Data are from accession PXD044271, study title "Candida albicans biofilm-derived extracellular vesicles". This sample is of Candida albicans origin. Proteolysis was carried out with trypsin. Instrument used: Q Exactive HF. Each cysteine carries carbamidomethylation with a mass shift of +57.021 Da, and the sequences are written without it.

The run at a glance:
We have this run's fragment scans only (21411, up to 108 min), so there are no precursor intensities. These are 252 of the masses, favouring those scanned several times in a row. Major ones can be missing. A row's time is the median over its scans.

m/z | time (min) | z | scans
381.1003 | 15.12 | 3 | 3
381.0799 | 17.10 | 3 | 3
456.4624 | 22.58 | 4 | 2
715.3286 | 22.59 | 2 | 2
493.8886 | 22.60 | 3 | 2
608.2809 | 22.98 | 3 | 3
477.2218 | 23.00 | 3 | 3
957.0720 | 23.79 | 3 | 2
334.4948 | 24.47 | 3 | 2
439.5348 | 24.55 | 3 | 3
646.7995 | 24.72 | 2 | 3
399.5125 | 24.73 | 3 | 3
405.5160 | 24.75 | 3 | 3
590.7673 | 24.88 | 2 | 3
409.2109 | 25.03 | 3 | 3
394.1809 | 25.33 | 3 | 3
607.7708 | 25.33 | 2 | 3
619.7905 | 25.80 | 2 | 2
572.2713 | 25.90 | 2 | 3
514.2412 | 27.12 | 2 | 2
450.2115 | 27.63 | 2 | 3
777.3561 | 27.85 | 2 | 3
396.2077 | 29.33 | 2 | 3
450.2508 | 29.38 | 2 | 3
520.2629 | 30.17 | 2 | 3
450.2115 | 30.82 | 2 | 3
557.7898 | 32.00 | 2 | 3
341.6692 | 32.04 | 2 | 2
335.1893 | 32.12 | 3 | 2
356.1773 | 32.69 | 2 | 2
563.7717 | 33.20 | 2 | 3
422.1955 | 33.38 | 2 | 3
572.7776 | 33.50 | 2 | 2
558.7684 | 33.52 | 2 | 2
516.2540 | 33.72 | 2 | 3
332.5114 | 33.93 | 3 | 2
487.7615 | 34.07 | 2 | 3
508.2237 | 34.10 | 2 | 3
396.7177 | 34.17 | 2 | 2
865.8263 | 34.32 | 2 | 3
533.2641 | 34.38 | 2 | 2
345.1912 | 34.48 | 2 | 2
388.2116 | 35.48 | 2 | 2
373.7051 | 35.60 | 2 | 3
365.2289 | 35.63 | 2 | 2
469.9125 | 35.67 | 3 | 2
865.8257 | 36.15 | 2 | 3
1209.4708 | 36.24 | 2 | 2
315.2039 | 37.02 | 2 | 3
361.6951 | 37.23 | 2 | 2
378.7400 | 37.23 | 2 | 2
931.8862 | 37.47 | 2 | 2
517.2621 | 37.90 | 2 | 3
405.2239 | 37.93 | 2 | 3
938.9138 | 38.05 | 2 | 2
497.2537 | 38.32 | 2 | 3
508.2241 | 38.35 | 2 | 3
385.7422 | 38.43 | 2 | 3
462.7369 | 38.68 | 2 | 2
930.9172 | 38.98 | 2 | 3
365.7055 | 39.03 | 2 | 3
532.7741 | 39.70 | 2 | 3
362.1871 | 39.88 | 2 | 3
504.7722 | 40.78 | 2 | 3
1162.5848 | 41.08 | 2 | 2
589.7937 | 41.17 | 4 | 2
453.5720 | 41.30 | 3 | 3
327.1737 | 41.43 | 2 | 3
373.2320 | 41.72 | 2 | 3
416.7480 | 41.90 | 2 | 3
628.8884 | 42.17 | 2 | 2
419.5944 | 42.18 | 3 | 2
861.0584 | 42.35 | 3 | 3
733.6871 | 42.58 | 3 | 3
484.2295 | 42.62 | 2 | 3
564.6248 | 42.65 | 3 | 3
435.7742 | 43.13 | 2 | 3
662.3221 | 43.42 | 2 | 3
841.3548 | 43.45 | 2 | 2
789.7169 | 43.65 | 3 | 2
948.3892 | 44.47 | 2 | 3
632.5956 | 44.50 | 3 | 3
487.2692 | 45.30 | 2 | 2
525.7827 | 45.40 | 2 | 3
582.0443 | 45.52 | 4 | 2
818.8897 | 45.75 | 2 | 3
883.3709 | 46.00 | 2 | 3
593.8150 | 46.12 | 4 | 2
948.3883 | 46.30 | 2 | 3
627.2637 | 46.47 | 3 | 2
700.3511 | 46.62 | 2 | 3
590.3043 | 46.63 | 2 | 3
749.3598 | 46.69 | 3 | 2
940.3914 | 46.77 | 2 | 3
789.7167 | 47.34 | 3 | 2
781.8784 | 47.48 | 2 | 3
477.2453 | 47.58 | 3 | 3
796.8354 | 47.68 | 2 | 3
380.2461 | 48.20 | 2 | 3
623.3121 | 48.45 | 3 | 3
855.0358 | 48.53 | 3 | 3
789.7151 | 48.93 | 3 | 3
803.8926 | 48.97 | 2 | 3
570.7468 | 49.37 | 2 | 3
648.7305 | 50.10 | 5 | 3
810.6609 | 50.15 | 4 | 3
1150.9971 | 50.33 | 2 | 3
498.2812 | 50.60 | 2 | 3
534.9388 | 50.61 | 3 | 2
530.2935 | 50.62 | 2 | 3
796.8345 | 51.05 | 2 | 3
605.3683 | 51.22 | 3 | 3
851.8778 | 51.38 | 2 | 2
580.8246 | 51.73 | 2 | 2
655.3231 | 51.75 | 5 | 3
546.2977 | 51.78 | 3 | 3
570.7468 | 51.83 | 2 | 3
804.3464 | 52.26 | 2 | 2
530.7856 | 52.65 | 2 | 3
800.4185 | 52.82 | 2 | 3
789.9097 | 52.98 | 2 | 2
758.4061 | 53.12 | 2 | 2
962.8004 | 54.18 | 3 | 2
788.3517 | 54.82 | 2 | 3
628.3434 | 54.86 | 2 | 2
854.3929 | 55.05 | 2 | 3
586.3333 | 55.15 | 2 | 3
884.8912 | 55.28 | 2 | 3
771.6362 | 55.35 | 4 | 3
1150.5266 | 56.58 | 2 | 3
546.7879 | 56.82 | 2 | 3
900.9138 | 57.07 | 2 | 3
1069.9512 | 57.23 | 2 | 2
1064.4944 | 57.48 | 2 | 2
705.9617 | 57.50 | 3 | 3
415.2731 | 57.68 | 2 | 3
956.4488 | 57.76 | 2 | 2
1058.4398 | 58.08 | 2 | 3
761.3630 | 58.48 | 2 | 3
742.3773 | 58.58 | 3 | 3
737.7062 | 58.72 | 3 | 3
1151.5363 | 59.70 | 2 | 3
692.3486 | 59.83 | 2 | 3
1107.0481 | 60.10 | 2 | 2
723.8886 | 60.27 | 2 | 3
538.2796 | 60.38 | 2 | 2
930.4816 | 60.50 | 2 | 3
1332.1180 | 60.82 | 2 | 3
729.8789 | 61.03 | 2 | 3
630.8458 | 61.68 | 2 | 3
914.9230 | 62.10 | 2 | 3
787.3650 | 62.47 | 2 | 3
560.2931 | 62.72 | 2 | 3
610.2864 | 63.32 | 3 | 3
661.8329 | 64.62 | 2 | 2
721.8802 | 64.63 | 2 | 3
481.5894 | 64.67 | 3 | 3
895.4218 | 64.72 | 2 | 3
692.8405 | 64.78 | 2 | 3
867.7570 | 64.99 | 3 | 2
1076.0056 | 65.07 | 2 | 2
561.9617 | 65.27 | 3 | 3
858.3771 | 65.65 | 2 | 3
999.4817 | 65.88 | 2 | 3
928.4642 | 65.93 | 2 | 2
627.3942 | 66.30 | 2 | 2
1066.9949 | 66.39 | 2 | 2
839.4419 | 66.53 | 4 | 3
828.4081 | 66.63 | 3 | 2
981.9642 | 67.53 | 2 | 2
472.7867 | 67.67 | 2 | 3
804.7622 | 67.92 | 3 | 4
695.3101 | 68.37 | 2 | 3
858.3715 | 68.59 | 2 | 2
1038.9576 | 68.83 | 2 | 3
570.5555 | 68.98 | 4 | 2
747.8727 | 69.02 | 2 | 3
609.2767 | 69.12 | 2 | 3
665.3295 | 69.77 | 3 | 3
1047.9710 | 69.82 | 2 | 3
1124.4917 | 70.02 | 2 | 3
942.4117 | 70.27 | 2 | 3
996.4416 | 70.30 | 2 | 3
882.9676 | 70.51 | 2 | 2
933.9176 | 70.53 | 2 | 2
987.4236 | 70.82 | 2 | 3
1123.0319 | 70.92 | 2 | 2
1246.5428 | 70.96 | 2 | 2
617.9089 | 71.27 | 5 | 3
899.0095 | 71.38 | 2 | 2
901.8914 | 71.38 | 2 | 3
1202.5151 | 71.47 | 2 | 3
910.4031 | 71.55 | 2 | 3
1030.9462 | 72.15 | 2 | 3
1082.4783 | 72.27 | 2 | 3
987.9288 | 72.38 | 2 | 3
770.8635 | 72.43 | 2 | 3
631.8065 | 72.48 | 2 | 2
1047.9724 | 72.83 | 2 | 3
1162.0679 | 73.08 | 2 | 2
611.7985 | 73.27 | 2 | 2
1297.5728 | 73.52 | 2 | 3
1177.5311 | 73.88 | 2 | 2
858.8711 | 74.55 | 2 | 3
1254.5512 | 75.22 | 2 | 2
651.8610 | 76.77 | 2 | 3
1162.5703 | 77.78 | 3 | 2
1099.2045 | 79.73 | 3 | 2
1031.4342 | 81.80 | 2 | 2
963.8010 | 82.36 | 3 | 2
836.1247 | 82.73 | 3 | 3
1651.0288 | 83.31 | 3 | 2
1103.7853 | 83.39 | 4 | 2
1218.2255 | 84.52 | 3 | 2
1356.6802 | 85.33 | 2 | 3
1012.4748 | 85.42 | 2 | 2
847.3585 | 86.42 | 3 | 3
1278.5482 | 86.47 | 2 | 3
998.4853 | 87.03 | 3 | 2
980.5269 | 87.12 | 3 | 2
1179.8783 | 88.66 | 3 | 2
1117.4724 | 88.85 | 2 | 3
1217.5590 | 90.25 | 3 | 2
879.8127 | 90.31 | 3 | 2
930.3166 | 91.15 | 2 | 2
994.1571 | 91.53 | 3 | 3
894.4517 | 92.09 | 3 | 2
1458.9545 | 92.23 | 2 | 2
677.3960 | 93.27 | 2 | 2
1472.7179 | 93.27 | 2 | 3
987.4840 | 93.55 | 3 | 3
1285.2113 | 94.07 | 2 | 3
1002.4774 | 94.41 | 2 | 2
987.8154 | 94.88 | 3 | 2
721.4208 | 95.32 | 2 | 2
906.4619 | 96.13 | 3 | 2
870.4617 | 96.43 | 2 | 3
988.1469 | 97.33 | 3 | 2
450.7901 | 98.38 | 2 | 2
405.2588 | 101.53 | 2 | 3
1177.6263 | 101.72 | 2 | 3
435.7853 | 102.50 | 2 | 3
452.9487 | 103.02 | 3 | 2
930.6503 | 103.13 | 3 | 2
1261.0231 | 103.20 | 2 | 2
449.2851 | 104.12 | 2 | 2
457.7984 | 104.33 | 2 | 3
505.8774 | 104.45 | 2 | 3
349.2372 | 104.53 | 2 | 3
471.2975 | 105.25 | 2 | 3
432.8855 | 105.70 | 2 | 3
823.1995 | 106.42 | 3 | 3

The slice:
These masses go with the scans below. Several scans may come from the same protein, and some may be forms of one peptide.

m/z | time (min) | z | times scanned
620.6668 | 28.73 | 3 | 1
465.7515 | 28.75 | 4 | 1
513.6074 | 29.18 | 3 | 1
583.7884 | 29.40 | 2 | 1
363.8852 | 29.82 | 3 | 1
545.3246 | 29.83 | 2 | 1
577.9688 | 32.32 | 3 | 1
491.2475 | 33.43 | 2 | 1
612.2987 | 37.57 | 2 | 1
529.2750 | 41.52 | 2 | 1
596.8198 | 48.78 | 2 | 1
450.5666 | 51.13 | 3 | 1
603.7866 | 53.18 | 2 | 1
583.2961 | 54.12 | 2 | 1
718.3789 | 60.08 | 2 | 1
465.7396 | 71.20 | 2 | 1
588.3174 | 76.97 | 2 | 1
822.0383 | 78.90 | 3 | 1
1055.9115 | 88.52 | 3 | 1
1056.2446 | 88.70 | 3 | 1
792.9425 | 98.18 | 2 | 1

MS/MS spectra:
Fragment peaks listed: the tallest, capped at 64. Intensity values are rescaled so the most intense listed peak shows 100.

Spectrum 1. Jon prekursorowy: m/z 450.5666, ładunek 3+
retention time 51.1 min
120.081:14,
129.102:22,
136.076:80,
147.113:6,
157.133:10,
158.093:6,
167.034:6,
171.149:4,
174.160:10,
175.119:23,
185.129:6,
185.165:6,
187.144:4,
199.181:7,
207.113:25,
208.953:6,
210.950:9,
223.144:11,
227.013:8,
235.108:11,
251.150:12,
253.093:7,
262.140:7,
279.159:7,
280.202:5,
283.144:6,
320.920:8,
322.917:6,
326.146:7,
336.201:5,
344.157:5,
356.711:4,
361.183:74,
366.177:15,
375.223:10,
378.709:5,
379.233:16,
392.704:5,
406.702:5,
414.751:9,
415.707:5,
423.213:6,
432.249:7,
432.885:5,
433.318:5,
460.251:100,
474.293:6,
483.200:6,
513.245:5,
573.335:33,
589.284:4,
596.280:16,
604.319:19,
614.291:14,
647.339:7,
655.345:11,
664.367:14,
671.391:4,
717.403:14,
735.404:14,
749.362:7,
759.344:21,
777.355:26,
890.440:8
Fragment assignments: 120.08 Imm-F, 136.08 Imm-Y, 158.09 y1-NH3+, 175.12 y1+, 251.15 b2+, 253.09 int. HD, 344.16 y3-NH3+, 361.18 y3+, 366.18 b3+, 460.25 y4+, 513.25 b4+, 573.34 y5+, 596.28 b5-H2O+, 614.29 b5+, 749.36 a6+, 759.34 b6-H2O+, 777.36 b6+, 890.44 b7+
Suggested sequence: LHDFTYLVGER (99%)

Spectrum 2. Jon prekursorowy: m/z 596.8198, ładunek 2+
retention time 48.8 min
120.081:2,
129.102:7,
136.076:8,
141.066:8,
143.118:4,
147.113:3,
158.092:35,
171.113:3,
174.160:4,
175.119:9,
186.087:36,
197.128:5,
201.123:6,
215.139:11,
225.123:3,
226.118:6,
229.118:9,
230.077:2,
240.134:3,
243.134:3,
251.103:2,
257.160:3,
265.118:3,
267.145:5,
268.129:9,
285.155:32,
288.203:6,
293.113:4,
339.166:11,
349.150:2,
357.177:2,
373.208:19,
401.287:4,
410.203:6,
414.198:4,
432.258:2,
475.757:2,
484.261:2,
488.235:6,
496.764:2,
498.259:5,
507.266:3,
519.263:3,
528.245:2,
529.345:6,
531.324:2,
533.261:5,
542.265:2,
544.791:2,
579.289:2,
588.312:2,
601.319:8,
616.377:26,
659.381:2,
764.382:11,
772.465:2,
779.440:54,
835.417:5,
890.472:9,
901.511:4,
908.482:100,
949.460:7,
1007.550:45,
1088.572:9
Fragment assignments: 136.08 Imm-Y, 143.12 int. AV-CO, 158.09 a2+, 171.11 int. AV, 175.12 y1+, 186.09 b2+, 201.12 int. VE-CO, 229.12 int. VE, 251.10 int. YS, 257.16 a3+, 265.12 int. EY-CO, 267.15 b3-H2O+, 268.13 b3-NH3+, 285.16 b3+, 288.20 y2+, 293.11 int. EY, 401.29 y3+, 414.20 b4+, 529.35 y4+, 588.31 p-NH3++, 616.38 y5+, 779.44 y6+, 890.47 y7-H2O+, 908.48 y7+, 1007.55 y8+
Suggested sequence: NAVEYSQILR (99%)

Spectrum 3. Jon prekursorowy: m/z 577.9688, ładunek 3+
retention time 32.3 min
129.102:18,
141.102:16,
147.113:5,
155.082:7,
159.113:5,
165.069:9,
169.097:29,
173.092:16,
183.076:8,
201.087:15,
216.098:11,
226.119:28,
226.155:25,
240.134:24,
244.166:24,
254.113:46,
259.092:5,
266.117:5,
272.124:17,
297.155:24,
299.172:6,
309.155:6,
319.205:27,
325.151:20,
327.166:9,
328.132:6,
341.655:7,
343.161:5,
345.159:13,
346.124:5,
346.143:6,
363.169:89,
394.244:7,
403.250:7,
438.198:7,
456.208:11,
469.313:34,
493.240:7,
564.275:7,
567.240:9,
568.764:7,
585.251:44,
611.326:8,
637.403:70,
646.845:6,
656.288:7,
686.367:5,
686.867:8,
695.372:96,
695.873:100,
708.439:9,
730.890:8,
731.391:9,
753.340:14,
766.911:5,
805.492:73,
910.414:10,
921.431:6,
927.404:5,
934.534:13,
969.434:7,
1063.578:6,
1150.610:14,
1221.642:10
Fragment assignments: 129.10 y1-H2O+, 141.10 int. AP-CO, 147.11 y1+, 169.10 int. AP, 173.09 a2+, 183.08 b2-H2O+, 201.09 b2+, 226.16 y2-H2O+, 240.13 int. AAP, 244.17 y2+, 254.11 b3-H2O+, 259.09 int. EE, 272.12 b3+, 319.21 y6++, 325.15 b4-H2O+, 327.17 int. PAAS, 343.16 b4+, 346.12 int. SEE, 394.24 int. PAPK, 403.25 y8++, 456.21 int. PAASE, 469.31 y4+, 493.24 b6-H2O+, 564.28 b7-H2O+, 585.25 int. PAASEE, 611.33 y12++, 637.40 y6+, 646.85 y13++, 686.37 y14-H2O++, 686.87 y14-H2O++ M+1, 695.37 y14++, 695.87 y14++ M+1, 708.44 y7+, 730.89 y15++, 731.39 y15++ M+1, 805.49 y8+, 927.40 b10+, 934.53 y9+, 1063.58 y10+, 1150.61 y11+, 1221.64 y12+
Suggested sequence: EAAAPAASEEPAPAPKPK (99%)

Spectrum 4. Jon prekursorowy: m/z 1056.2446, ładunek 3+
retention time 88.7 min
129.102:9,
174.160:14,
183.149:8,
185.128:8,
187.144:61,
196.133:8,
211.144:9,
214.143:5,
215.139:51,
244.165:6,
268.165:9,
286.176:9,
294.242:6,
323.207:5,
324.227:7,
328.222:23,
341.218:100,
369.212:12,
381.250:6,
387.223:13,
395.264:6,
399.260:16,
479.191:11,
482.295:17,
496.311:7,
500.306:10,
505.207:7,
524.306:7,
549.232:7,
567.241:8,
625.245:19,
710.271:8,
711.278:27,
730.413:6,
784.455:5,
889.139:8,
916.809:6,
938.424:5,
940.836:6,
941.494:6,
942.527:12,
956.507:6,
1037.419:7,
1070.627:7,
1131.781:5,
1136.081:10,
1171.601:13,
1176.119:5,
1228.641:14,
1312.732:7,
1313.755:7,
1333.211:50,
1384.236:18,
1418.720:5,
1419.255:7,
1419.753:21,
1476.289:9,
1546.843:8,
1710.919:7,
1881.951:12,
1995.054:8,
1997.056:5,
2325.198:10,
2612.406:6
Fragment assignments: 129.10 y1-H2O+, 183.15 int. PI-CO, 185.13 int. IA, 187.14 a2+, 211.14 int. PI, 215.14 b2+, 244.17 y2+, 268.17 int. IAT-H2O, 286.18 int. IAT, 323.21 y3-H2O+, 324.23 int. PIL, 328.22 b3+, 341.22 y3+, 381.25 b4-H2O+, 395.26 int. PILA, 399.26 b4+, 482.30 b5-H2O+, 500.31 b5+, 524.31 int. PILAE, 730.41 y12++, 941.49 y16++, 942.53 y8+, 1070.63 y9+, 1136.08 y19++, 1171.60 y20++, 1333.21 y23++, 1419.26 y25++, 1419.75 y25++ M+1, 1546.84 y13+, 1881.95 y16+, 1995.05 y17+
Suggested sequence: TIIATPILAEFLGDYSFIEKPIEYVPPK selected as M+2 (99%)

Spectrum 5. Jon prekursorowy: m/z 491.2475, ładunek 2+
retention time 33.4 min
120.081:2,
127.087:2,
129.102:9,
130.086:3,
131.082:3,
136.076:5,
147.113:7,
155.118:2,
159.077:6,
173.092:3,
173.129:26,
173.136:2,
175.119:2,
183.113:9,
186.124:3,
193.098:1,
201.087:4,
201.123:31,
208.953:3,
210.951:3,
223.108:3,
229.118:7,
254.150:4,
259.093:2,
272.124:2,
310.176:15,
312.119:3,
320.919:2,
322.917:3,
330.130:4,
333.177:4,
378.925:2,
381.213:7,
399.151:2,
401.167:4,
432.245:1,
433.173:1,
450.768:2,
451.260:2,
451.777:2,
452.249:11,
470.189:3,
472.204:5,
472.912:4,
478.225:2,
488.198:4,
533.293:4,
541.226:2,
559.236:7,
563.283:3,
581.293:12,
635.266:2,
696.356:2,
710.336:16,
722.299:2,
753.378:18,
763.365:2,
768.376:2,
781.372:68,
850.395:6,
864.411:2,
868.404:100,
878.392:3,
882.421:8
Fragment assignments: 129.10 y1-H2O+, 130.09 y1-NH3+, 131.08 int. SA-CO, 136.08 Imm-Y, 147.11 y1+, 159.08 int. SA, 173.09 int. AE-CO, 173.13 a2+, 183.11 b2-H2O+, 201.09 int. AE, 201.12 b2+, 254.15 b3-H2O+, 259.09 int. EE, 272.12 int. EAA, 310.18 y2+, 312.12 int. AEE-H2O, 330.13 int. AEE, 381.21 y3+, 401.17 int. AEEA, 452.25 y4+, 563.28 y5-H2O+, 581.29 y5+, 710.34 y6+, 763.37 y7-H2O+, 781.37 y7+, 850.40 y8-H2O+, 868.40 y8+
Suggested sequence: ISAEEAAYK (99%)

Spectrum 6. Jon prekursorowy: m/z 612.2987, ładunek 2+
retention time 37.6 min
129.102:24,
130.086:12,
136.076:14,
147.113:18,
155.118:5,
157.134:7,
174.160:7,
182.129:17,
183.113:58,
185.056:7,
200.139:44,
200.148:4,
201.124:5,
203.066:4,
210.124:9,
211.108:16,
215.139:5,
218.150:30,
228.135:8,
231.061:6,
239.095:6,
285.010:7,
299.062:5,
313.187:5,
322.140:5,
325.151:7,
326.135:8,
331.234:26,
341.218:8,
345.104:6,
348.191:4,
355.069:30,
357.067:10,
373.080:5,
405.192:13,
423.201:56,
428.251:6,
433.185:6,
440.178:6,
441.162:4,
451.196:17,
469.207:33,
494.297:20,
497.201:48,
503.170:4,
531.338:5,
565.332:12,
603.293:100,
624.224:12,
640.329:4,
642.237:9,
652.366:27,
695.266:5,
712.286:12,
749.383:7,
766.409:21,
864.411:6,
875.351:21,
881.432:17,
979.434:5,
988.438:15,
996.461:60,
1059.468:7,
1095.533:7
Fragment assignments: 129.10 y1-H2O+, 130.09 y1-NH3+, 136.08 Imm-Y, 147.11 y1+, 200.14 a2+, 201.12 y2-NH3+, 203.07 int. DD-CO, 210.12 b2-H2O+, 211.11 b2-NH3+, 218.15 y2+, 228.14 b2+, 231.06 int. DD, 322.14 int. SAY, 325.15 b3-H2O+, 326.14 b3-NH3+, 331.23 y3+, 345.10 int. DDN, 348.19 int. AYL, 440.18 b4-H2O+, 441.16 b4-NH3+, 494.30 y4+, 565.33 y5+, 603.29 p-H2O++, 642.24 b6-NH3+, 652.37 y6+, 712.29 b7-H2O+, 749.38 y7-NH3+, 766.41 y7+, 864.41 y8-NH3+, 875.35 b8-H2O+, 881.43 y8+, 979.43 y9-NH3+, 988.44 b9-H2O+, 996.46 y9+, 1059.47 b10-H2O+, 1095.53 y10+
Suggested sequence: QVDDNSAYLAK (99%)

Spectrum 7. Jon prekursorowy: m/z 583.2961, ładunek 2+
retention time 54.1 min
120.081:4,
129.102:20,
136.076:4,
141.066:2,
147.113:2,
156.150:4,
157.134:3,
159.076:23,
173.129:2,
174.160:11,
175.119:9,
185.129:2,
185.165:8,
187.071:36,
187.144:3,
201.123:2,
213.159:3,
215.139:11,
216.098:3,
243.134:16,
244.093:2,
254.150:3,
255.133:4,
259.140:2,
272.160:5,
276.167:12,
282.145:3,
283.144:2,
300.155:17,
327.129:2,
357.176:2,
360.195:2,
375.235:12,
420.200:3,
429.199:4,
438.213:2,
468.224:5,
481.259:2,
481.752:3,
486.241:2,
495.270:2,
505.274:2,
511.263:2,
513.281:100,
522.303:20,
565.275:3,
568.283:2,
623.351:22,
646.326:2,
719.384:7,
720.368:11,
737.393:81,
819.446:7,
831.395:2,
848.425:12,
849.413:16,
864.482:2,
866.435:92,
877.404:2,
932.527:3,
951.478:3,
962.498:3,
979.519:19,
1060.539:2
Fragment assignments: 120.08 Imm-F, 157.13 int. AL-CO, 159.08 a2+, 173.13 int. VT-CO, 175.12 y1+, 185.13 int. AL, 187.07 b2+, 201.12 int. VT, 215.14 int. LE-CO, 216.10 int. NT, 243.13 int. LE, 244.09 int. EN, 259.14 y2-NH3+, 272.16 a3+, 276.17 y2+, 282.15 b3-H2O+, 300.16 b3+, 357.18 int. LEN, 360.20 y6-H2O++, 375.24 y3+, 429.20 b4+, 481.26 y8-H2O++, 481.75 y8-NH3++, 505.27 y4-NH3+, 522.30 y4+, 623.35 y5+, 719.38 y6-H2O+, 720.37 y6-NH3+, 737.39 y6+, 848.43 y7-H2O+, 849.41 y7-NH3+, 866.44 y7+, 962.50 y8-NH3+, 979.52 y8+
Suggested sequence: DALENTFVTR (99%)

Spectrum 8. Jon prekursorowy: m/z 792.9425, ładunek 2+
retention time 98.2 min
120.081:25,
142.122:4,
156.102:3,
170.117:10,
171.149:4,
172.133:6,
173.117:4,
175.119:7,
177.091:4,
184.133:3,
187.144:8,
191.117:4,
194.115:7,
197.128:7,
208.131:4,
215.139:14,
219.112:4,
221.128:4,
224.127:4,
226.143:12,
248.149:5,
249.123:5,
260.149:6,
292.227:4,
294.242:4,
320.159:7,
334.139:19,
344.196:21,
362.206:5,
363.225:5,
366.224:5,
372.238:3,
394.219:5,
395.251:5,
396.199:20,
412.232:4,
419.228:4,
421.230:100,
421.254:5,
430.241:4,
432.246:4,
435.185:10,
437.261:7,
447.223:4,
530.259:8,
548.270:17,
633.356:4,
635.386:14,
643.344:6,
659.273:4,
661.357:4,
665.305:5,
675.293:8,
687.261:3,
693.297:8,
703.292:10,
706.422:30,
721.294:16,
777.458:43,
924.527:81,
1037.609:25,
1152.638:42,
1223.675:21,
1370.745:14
Fragment assignments: 120.08 Imm-F, 175.12 y1+, 187.14 a2+, 191.12 int. FA-CO, 197.13 b2-H2O+, 215.14 b2+, 219.11 int. FA, 221.13 int. TF-CO, 249.12 int. TF, 320.16 int. TFA, 334.14 int. FAD, 344.20 b3-H2O+, 362.21 b3+, 421.25 y3+, 435.19 int. TFAD, 447.22 int. FADI, 530.26 b5-H2O+, 548.27 b5+, 633.36 a6+, 635.39 y5+, 643.34 b6-H2O+, 661.36 b6+, 706.42 y6+, 777.46 y7+, 924.53 y8+, 1037.61 y9+, 1152.64 y10+, 1223.68 y11+, 1370.75 y12+
Suggested sequence: LTFADIFAATLFVR (99%)

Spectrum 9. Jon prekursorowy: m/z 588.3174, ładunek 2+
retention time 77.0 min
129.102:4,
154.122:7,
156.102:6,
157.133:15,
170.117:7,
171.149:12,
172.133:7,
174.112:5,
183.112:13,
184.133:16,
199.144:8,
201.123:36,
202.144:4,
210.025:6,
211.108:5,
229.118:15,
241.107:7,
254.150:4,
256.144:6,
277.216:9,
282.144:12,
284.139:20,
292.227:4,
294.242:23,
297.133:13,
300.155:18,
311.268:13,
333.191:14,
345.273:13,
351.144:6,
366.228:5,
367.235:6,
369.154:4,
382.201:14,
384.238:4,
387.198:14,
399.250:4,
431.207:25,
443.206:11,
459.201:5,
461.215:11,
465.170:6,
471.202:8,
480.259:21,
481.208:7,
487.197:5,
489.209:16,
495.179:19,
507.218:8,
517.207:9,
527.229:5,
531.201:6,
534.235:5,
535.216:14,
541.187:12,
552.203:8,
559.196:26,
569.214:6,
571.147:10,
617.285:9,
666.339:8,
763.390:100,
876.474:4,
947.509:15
Fragment assignments: 129.10 y1-H2O+, 201.12 a2+, 211.11 b2-H2O+, 229.12 b2+, 282.14 b3-H2O+, 300.16 b3+, 333.19 y2+, 382.20 y5++, 431.21 int. PWF, 480.26 y3+, 617.29 int. PWFW, 666.34 y4+, 763.39 y5+, 876.47 y6+, 947.51 y7+
Suggested sequence: EVAIPWFWK (99%)

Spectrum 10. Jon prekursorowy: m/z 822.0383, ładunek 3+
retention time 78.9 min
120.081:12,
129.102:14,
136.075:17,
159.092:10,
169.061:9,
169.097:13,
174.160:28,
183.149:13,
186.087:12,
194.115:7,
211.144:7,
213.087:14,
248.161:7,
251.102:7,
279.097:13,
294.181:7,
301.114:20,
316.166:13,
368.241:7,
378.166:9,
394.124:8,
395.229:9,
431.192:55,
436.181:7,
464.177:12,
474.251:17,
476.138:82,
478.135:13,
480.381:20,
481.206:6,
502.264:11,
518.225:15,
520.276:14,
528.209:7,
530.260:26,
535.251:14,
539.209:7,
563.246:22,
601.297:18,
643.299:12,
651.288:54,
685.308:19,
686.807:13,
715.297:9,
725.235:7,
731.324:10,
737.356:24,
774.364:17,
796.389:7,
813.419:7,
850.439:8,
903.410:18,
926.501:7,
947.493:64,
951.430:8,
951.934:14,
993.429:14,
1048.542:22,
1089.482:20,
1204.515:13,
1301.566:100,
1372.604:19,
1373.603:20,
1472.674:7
Fragment assignments: 120.08 Imm-F, 129.10 y1-H2O+, 136.08 Imm-Y, 159.09 Imm-W, 169.06 b2-NH3+, 186.09 b2+, 248.16 y2+, 301.11 b3+, 316.17 int. PAF, 378.17 int. DYV, 395.23 y3+, 431.19 int. PAFD, 436.18 a4+, 464.18 b4+, 528.21 int. PDWE, 530.26 int. PAFDV, 535.25 a5+, 563.25 b5+, 601.30 int. PAFDVA, 651.29 y10++, 686.81 y11++, 774.36 y6+, 903.41 y7+, 951.43 y16++, 951.93 y16++ M+1, 993.43 b9+, 1089.48 y8+, 1204.52 y9+, 1301.57 y10+, 1372.60 y11+, 1373.60 y11+ M+1
Suggested sequence: GQDYVPAFDVAPDWESYEFTK (99%)

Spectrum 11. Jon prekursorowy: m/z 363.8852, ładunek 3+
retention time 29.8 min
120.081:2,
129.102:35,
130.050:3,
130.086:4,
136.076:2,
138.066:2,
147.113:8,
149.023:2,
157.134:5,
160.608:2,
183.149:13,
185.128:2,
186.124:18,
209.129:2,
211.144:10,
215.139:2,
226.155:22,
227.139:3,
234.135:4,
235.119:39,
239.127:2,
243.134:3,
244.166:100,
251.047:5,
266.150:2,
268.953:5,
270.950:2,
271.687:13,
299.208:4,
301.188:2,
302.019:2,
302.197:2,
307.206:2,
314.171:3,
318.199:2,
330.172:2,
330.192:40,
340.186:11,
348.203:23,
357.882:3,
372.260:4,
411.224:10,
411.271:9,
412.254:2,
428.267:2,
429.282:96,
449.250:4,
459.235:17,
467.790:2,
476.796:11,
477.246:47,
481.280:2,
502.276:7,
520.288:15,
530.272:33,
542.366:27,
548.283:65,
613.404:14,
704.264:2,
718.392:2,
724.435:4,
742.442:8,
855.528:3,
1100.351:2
Fragment assignments: 129.10 y1-H2O+, 130.09 y1-NH3+, 147.11 y1+, 157.13 int. AL-CO, 183.15 int. PL-CO, 185.13 int. AL, 186.12 int. GK, 211.14 int. PL, 215.14 int. LE-CO, 226.16 y2-H2O+, 227.14 y2-NH3+, 235.12 b2+, 239.13 b4++, 243.13 int. LE, 244.17 y2+, 271.69 y5++, 299.21 int. LGK, 307.21 y6++, 314.17 int. LEA, 318.20 y9+++, 330.19 b3-H2O+, 340.19 int. PLE, 348.20 b3+, 357.88 p-H2O+++, 372.26 y3+, 411.22 int. PLEA, 411.27 y4-H2O+, 412.25 y4-NH3+, 428.27 y8++, 429.28 y4+, 449.25 a4+, 459.24 b4-H2O+, 467.79 y9-H2O++, 476.80 y9++, 477.25 b4+, 520.29 a5+, 530.27 b5-H2O+, 542.37 y5+, 548.28 b5+, 613.40 y6+, 718.39 b7+, 724.44 y7-H2O+, 742.44 y7+, 855.53 y8+
Suggested sequence: HPLEALGKPK (99%)

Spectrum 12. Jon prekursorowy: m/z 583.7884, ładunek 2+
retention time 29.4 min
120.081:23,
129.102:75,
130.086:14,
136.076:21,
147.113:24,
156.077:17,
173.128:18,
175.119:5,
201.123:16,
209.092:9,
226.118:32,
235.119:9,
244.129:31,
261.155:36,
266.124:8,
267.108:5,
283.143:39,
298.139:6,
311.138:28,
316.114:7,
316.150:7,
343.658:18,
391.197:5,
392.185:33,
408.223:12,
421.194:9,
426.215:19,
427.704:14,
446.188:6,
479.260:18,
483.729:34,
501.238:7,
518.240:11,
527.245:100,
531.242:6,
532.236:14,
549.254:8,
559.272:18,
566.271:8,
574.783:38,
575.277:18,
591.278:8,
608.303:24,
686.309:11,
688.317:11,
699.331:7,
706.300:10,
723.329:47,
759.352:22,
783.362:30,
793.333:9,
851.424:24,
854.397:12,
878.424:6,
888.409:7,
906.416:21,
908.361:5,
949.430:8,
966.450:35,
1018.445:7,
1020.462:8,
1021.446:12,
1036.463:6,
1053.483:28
Fragment assignments: 120.08 Imm-F, 129.10 y1-H2O+, 130.09 y1-NH3+, 147.11 y1+, 173.13 a2+, 201.12 b2+, 244.13 y2-NH3+, 261.16 y2+, 298.14 b3-H2O+, 316.11 int. DEA, 316.15 b3+, 391.20 y3-NH3+, 408.22 y3+, 426.22 y7++, 446.19 int. SDKD, 479.26 y4+, 483.73 y8++, 518.24 y9-H2O++, 527.25 y9++, 559.27 b5+, 574.78 p-H2O++, 575.28 p-NH3++, 591.28 y5-NH3+, 608.30 y5+, 688.32 b6+, 706.30 y6-NH3+, 723.33 y6+, 759.35 b7+, 851.42 y7+, 878.42 a8+, 888.41 b8-H2O+, 906.42 b8+, 949.43 y8-NH3+, 966.45 y8+, 1020.46 b9+, 1036.46 y9-NH3+, 1053.48 y9+
Suggested sequence: LSDKDEAFNK (99%)

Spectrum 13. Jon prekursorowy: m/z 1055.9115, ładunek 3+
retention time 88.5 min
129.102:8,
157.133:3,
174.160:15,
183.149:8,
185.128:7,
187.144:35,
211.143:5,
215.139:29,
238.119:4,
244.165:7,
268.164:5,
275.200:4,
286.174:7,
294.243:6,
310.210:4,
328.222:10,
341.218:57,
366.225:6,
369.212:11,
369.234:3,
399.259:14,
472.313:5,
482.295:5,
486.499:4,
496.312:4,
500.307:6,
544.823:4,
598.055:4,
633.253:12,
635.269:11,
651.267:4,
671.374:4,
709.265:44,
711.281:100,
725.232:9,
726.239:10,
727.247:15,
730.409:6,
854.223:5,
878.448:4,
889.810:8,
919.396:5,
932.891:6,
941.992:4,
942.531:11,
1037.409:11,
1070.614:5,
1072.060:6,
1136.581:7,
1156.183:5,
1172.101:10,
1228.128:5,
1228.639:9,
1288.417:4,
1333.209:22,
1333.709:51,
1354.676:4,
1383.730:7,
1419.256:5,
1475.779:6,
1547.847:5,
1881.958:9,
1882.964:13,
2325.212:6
Fragment assignments: 129.10 y1-H2O+, 187.14 a2+, 215.14 b2+, 244.17 y2+, 268.16 int. IAT-H2O, 286.17 int. IAT, 310.21 b3-H2O+, 328.22 b3+, 341.22 y3+, 399.26 b4+, 472.31 a5+, 482.30 b5-H2O+, 500.31 b5+, 671.37 int. PILAEF, 730.41 y12++, 942.53 y8+, 1070.61 y9+, 1228.13 y21++, 1228.64 y21++ M+1, 1333.21 y23++, 1333.71 y23++ M+1, 1383.73 y24++, 1419.26 y25++, 1475.78 y26++, 1881.96 y16+, 1882.96 y16+ M+1
Suggested sequence: TIIATPILAEFLGDYSFIEKPIEYVPPK selected as M+1 (90%)

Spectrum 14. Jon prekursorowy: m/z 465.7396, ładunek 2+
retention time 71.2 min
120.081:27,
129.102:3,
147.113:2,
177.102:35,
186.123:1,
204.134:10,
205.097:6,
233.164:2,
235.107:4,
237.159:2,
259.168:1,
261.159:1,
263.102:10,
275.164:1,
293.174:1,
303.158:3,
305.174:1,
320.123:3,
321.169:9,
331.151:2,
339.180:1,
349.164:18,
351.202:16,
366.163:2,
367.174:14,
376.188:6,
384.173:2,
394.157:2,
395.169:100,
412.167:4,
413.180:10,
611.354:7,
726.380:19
Fragment assignments: 120.08 Imm-F, 129.10 y1-H2O+, 147.11 y1+, 177.10 a2+, 186.12 y2-H2O+, 204.13 y2+, 205.10 b2+, 320.12 b3+, 351.20 y3+, 376.19 int. DFL, 611.35 y5+, 726.38 y6+
Suggested sequence: GFDFLFGK (80%); else another sequence or form (20%)

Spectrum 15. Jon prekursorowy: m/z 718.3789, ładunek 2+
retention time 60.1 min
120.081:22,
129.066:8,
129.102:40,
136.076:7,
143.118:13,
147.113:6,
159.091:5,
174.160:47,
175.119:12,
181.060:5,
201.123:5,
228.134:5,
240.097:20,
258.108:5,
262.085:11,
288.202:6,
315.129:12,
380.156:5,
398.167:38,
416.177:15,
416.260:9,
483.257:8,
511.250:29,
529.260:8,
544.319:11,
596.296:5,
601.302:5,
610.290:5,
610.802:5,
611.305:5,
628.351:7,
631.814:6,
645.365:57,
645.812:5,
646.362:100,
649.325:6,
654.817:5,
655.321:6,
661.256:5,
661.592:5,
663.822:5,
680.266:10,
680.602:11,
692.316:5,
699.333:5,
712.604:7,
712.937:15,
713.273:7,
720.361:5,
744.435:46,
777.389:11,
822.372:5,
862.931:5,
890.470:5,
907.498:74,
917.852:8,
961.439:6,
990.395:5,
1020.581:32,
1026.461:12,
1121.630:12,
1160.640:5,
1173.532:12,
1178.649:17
Fragment assignments: 136.08 Imm-Y, 175.12 y1+, 201.12 int. VT, 240.10 b2-H2O+, 258.11 b2+, 288.20 y2+, 315.13 b3+, 398.17 b4-H2O+, 416.18 b4+, 416.26 y3+, 511.25 b5-H2O+, 529.26 b5+, 544.32 y4+, 645.37 y5+, 744.44 y6+, 890.47 y7-NH3+, 907.50 y7+, 1020.58 y8+, 1121.63 y9+, 1160.64 y10-H2O+, 1178.65 y10+
Suggested sequence: (+42.01)-SQGTLYVTQQIR (99%)

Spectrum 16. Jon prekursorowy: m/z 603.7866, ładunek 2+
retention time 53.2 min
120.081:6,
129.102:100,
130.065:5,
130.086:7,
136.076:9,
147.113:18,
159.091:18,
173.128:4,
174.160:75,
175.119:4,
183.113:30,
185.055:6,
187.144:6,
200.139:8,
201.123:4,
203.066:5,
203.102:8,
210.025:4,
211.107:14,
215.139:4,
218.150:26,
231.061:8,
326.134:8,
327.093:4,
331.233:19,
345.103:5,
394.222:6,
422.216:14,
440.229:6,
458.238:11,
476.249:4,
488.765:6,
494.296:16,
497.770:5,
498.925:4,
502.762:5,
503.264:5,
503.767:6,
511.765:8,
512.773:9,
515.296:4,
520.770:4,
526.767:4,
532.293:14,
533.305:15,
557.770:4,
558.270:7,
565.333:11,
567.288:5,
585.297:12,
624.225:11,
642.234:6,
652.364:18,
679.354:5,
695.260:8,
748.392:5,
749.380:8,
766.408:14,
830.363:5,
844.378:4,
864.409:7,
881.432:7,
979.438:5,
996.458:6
Compared with scan 6, this peptide measures about 17.02 Da lighter. The peaks in common include scan 6's y2+, y3+, y4+, y5+, y6+, y7+, y8+ and y9+. Shifted by that mass: that scan's b2+ to 211.11.
Fragment assignments: 129.10 y1-H2O+, 130.09 y1-NH3+, 136.08 Imm-Y, 147.11 y1+, 183.11 a2+, 200.14 y2-H2O+, 201.12 y2-NH3+, 211.11 b2+, 218.15 y2+, 326.13 b3+, 331.23 y3+, 345.10 int. DDN, 494.30 y4+, 565.33 y5+, 624.23 b6-H2O+, 642.23 b6+, 652.36 y6+, 695.26 b7-H2O+, 748.39 y7-H2O+, 749.38 y7-NH3+, 766.41 y7+, 864.41 y8-NH3+, 881.43 y8+, 979.44 y9-NH3+, 996.46 y9+
Suggested sequence: (-17.03)-QVDDNSAYLAK (99%)

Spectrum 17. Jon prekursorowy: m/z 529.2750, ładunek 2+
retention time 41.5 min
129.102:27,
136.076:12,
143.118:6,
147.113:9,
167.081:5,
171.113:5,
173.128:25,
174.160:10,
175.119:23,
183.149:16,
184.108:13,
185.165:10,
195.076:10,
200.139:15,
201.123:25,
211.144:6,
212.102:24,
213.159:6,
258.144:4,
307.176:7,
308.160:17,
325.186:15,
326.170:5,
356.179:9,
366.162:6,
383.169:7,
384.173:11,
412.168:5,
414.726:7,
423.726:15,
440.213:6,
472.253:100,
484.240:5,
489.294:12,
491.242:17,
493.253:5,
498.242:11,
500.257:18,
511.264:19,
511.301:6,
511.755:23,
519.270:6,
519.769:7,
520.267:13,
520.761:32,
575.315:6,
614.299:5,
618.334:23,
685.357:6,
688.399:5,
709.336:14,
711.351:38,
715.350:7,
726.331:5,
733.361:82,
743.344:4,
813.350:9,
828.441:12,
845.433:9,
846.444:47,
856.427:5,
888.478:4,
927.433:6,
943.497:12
Fragment assignments: 175.12 y1+, 183.15 int. PL-CO, 184.11 a2+, 195.08 b2-NH3+, 211.14 int. PL, 212.10 b2+, 307.18 b3-H2O+, 308.16 b3-NH3+, 325.19 b3+, 326.17 int. PLD, 423.73 y6++, 440.21 b4+, 472.25 y7++, 489.29 y3+, 520.27 p-H2O++, 520.76 p-NH3++, 618.33 y4+, 715.35 y5-H2O+, 733.36 y5+, 828.44 y6-H2O+, 846.44 y6+, 943.50 y7+
Suggested sequence: NPLDEWKR (99%)

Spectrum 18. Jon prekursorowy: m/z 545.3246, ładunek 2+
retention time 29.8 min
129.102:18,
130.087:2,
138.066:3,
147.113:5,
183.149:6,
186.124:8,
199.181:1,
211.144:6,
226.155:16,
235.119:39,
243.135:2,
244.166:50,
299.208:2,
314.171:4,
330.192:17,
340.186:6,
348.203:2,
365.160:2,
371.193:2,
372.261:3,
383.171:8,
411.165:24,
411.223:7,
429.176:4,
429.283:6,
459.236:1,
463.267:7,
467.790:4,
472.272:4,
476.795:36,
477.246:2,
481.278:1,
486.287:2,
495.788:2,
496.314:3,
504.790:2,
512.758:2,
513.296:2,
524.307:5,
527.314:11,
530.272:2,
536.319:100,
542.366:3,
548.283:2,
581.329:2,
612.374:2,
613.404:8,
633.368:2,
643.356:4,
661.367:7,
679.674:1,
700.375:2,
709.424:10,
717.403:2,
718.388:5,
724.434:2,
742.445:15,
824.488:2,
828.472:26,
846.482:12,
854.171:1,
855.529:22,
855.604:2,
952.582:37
Same neutral mass as scan 11, in a different charge state and at about the same time. Shared peaks include scan 11's y2+, y3+, y4+, y5+, y6+, y7+, y8+ and y9++.
Fragment assignments: 129.10 y1-H2O+, 130.09 y1-NH3+, 147.11 y1+, 183.15 int. PL-CO, 186.12 int. GK, 211.14 int. PL, 226.16 y2-H2O+, 235.12 b2+, 243.14 int. LE, 244.17 y2+, 299.21 int. LGK, 314.17 int. LEA, 330.19 b3-H2O+, 340.19 int. PLE, 348.20 b3+, 371.19 int. EALG, 372.26 y3+, 411.22 int. PLEA, 429.28 y4+, 459.24 b4-H2O+, 463.27 b9-H2O++, 467.79 y9-H2O++, 472.27 b9++, 476.80 y9++, 477.25 b4+, 524.31 int. PLEAL, 530.27 b5-H2O+, 536.32 p-H2O++, 542.37 y5+, 548.28 b5+, 581.33 int. PLEALG, 613.40 y6+, 633.37 a6+, 643.36 b6-H2O+, 661.37 b6+, 700.38 b7-H2O+, 718.39 b7+, 724.43 y7-H2O+, 742.45 y7+, 828.47 b8-H2O+, 846.48 b8+, 855.53 y8+, 952.58 y9+
Suggested sequence: HPLEALGKPK (99%)

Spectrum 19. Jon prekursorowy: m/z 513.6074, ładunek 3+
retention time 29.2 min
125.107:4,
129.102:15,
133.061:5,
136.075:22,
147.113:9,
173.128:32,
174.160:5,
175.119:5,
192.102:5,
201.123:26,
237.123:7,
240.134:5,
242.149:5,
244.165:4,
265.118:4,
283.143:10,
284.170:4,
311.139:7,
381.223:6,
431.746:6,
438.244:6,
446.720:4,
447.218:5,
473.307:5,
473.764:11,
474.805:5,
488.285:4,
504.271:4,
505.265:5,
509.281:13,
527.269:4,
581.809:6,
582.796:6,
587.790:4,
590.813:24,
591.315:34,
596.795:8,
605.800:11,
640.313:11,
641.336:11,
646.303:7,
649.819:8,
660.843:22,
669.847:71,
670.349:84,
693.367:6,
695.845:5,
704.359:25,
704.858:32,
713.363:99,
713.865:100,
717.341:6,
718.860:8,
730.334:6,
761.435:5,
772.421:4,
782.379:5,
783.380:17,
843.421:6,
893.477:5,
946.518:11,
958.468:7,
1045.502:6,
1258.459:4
Fragment assignments: 129.10 y1-H2O+, 136.08 Imm-Y, 147.11 y1+, 173.13 a2+, 201.12 b2+, 237.12 int. TY-CO, 240.13 b3-H2O+, 265.12 int. TY, 284.17 y2+, 381.22 y3+, 438.24 y4+, 473.76 y9++, 509.28 y5+, 581.81 y11-H2O++, 590.81 y11++, 591.32 y11++ M+1, 641.34 y12++, 660.84 y13-H2O++, 669.85 y13++, 670.35 y13++ M+1, 693.37 y7+, 704.36 y14-H2O++, 704.86 y14-H2O++ M+1, 713.36 y14++, 713.87 y14++ M+1, 946.52 y9+
Suggested sequence: LSGTYAPRPSAGPHK (99%)

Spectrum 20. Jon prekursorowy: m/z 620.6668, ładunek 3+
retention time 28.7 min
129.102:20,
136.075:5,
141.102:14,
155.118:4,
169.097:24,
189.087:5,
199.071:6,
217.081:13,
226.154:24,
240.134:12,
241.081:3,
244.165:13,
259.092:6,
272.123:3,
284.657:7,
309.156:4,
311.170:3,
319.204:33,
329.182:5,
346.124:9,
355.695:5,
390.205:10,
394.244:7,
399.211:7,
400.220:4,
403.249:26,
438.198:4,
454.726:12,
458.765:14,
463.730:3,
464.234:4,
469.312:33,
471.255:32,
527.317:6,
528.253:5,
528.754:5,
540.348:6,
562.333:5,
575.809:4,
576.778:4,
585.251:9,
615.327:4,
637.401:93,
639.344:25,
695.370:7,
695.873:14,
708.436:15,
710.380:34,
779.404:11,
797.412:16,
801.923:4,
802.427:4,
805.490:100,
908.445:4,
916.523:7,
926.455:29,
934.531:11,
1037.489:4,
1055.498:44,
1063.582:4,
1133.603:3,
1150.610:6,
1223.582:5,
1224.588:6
Compared with scan 3, this peptide measures about 128.09 Da heavier. The peaks in common include scan 3's y6++, y7+, y8+, y8++, y9+, y10+, y11+ and y14++. Shifted by that mass: scan 3's b2+ to 329.18 (b3+ here), b3+ to 400.22 (b4+ here), b4+ to 471.26 (b5+ here), b10+ to 1055.50 (b11+ here).
Fragment assignments: 129.10 y1-H2O+, 141.10 int. AP-CO, 169.10 int. AP, 189.09 int. SE-CO, 199.07 int. SE-H2O, 217.08 int. SE, 226.15 y2-H2O+, 240.13 b2-H2O+, 241.08 int. EE-H2O, 244.17 y2+, 259.09 int. EE, 272.12 int. EAA, 284.66 b6++, 311.17 b3-H2O+, 319.20 y6++, 329.18 b3+, 346.12 int. SEE, 355.70 b8++, 390.21 b9-H2O++, 394.24 int. PAPK, 399.21 b9++, 400.22 b4+, 403.25 y8++, 454.73 b10-H2O++, 458.77 y9-H2O++, 463.73 b10++, 464.23 b10++ M+1, 469.31 y4+, 471.26 b5+, 528.25 b11++, 528.75 b11++ M+1, 540.35 y5+, 562.33 int. PAPAPK, 575.81 y11++, 576.78 b12++, 585.25 int. PAASEE, 637.40 y6+, 639.34 b7+, 695.37 y14++, 708.44 y7+, 710.38 b8+, 779.40 b9-H2O+, 797.41 b9+, 801.92 y17++, 802.43 y17++ M+1, 805.49 y8+, 908.45 b10-H2O+, 916.52 y9-H2O+, 926.46 b10+, 934.53 y9+, 1037.49 b11-H2O+, 1055.50 b11+, 1063.58 y10+, 1150.61 y11+, 1223.58 b13+, 1224.59 b13+ M+1
Suggested sequence: KEAAAPAASEEPAPAPKPK (99%)

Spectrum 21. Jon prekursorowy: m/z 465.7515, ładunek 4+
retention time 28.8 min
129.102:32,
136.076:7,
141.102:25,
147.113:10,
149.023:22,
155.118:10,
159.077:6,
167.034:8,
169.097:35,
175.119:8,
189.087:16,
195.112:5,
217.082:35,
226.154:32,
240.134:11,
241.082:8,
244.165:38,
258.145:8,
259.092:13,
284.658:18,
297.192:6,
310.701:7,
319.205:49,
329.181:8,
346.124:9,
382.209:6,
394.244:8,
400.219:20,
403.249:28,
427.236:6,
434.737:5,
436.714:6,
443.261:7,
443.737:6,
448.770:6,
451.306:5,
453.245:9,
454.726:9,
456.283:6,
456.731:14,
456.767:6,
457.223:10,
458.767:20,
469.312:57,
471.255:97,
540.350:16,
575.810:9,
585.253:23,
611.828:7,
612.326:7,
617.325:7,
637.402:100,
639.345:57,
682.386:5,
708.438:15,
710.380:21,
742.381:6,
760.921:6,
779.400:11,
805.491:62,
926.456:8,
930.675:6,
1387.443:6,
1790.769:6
The same neutral mass as scan 20, at another charge and at about the same time. Shared peaks include scan 20's y4+, y5+, y6+, y6++, y7+, y8+, y8++ and y11++.
Fragment assignments: 129.10 y1-H2O+, 141.10 int. AP-CO, 147.11 y1+, 159.08 int. AS, 169.10 int. AP, 189.09 int. SE-CO, 217.08 int. SE, 226.15 y2-H2O+, 240.13 b2-H2O+, 241.08 int. EE-H2O, 244.17 y2+, 258.15 b2+, 259.09 int. EE, 284.66 b6++, 297.19 int. APK, 319.21 y6++, 329.18 b3+, 346.12 int. SEE, 382.21 b4-H2O+, 394.24 int. PAPK, 400.22 b4+, 403.25 y8++, 443.26 a5+, 453.25 b5-H2O+, 454.73 b10-H2O++, 458.77 y9-H2O++, 469.31 y4+, 471.26 b5+, 540.35 y5+, 575.81 y11++, 585.25 int. PAASEE, 637.40 y6+, 639.35 b7+, 682.39 a8+, 708.44 y7+, 710.38 b8+, 779.40 b9-H2O+, 805.49 y8+, 926.46 b10+
Suggested sequence: KEAAAPAASEEPAPAPKPK (99%)

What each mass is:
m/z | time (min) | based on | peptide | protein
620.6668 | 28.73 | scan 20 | KEAAAPAASEEPAPAPKPK | CAM1
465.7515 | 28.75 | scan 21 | KEAAAPAASEEPAPAPKPK | CAM1
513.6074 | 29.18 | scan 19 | LSGTYAPRPSAGPHK | RPS42
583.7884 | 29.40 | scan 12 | LSDKDEAFNK | CAM1
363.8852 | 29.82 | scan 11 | HPLEALGKPK | CAM1
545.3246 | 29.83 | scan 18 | HPLEALGKPK | CAM1
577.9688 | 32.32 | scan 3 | EAAAPAASEEPAPAPKPK | CAM1
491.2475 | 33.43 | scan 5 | ISAEEAAYK | RPS42
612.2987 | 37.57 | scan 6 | QVDDNSAYLAK | CAM1
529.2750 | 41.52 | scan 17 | NPLDEWKR | CAM1
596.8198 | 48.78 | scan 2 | NAVEYSQILR | CAM1
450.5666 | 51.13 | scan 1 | LHDFTYLVGER | a variant or close relative of CAM1
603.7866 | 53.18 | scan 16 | (-17.03)-QVDDNSAYLAK | CAM1
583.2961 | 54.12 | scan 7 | DALENTFVTR | RPS42 (or a close relative)
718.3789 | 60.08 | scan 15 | (+42.01)-SQGTLYVTQQIR | CAM1
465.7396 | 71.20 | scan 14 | GFDFLFGK (uncertain) | CAM1, if the peptide is right
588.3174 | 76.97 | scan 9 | EVAIPWFWK | CAM1
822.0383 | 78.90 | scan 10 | GQDYVPAFDVAPDWESYEFTK | CAM1
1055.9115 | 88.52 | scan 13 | TIIATPILAEFLGDYSFIEKPIEYVPPK selected as M+1 | CAM1
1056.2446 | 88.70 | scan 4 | TIIATPILAEFLGDYSFIEKPIEYVPPK selected as M+2 | CAM1
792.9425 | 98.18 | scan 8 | LTFADIFAATLFVR | CAM1

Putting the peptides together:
- Scans 1, 2, 3, 4, 6, 8, 9, 10, 11, 12, 13, 15, 16, 17, 18, 20 and 21: 13 peptides of Translation elongation factor EF1B gamma (CAM1, A0A1D8PKC3) or of its close relatives. Scan 14 may belong here too.
- Scans 5, 7 and 19: 3 peptides of Small ribosomal subunit protein eS4 (RPS42, A0A1D8PCI6). These scans cover residues 23-37, 114-122 and 212-221 of its 262 residues. 1 of the peptides could also come from a close relative.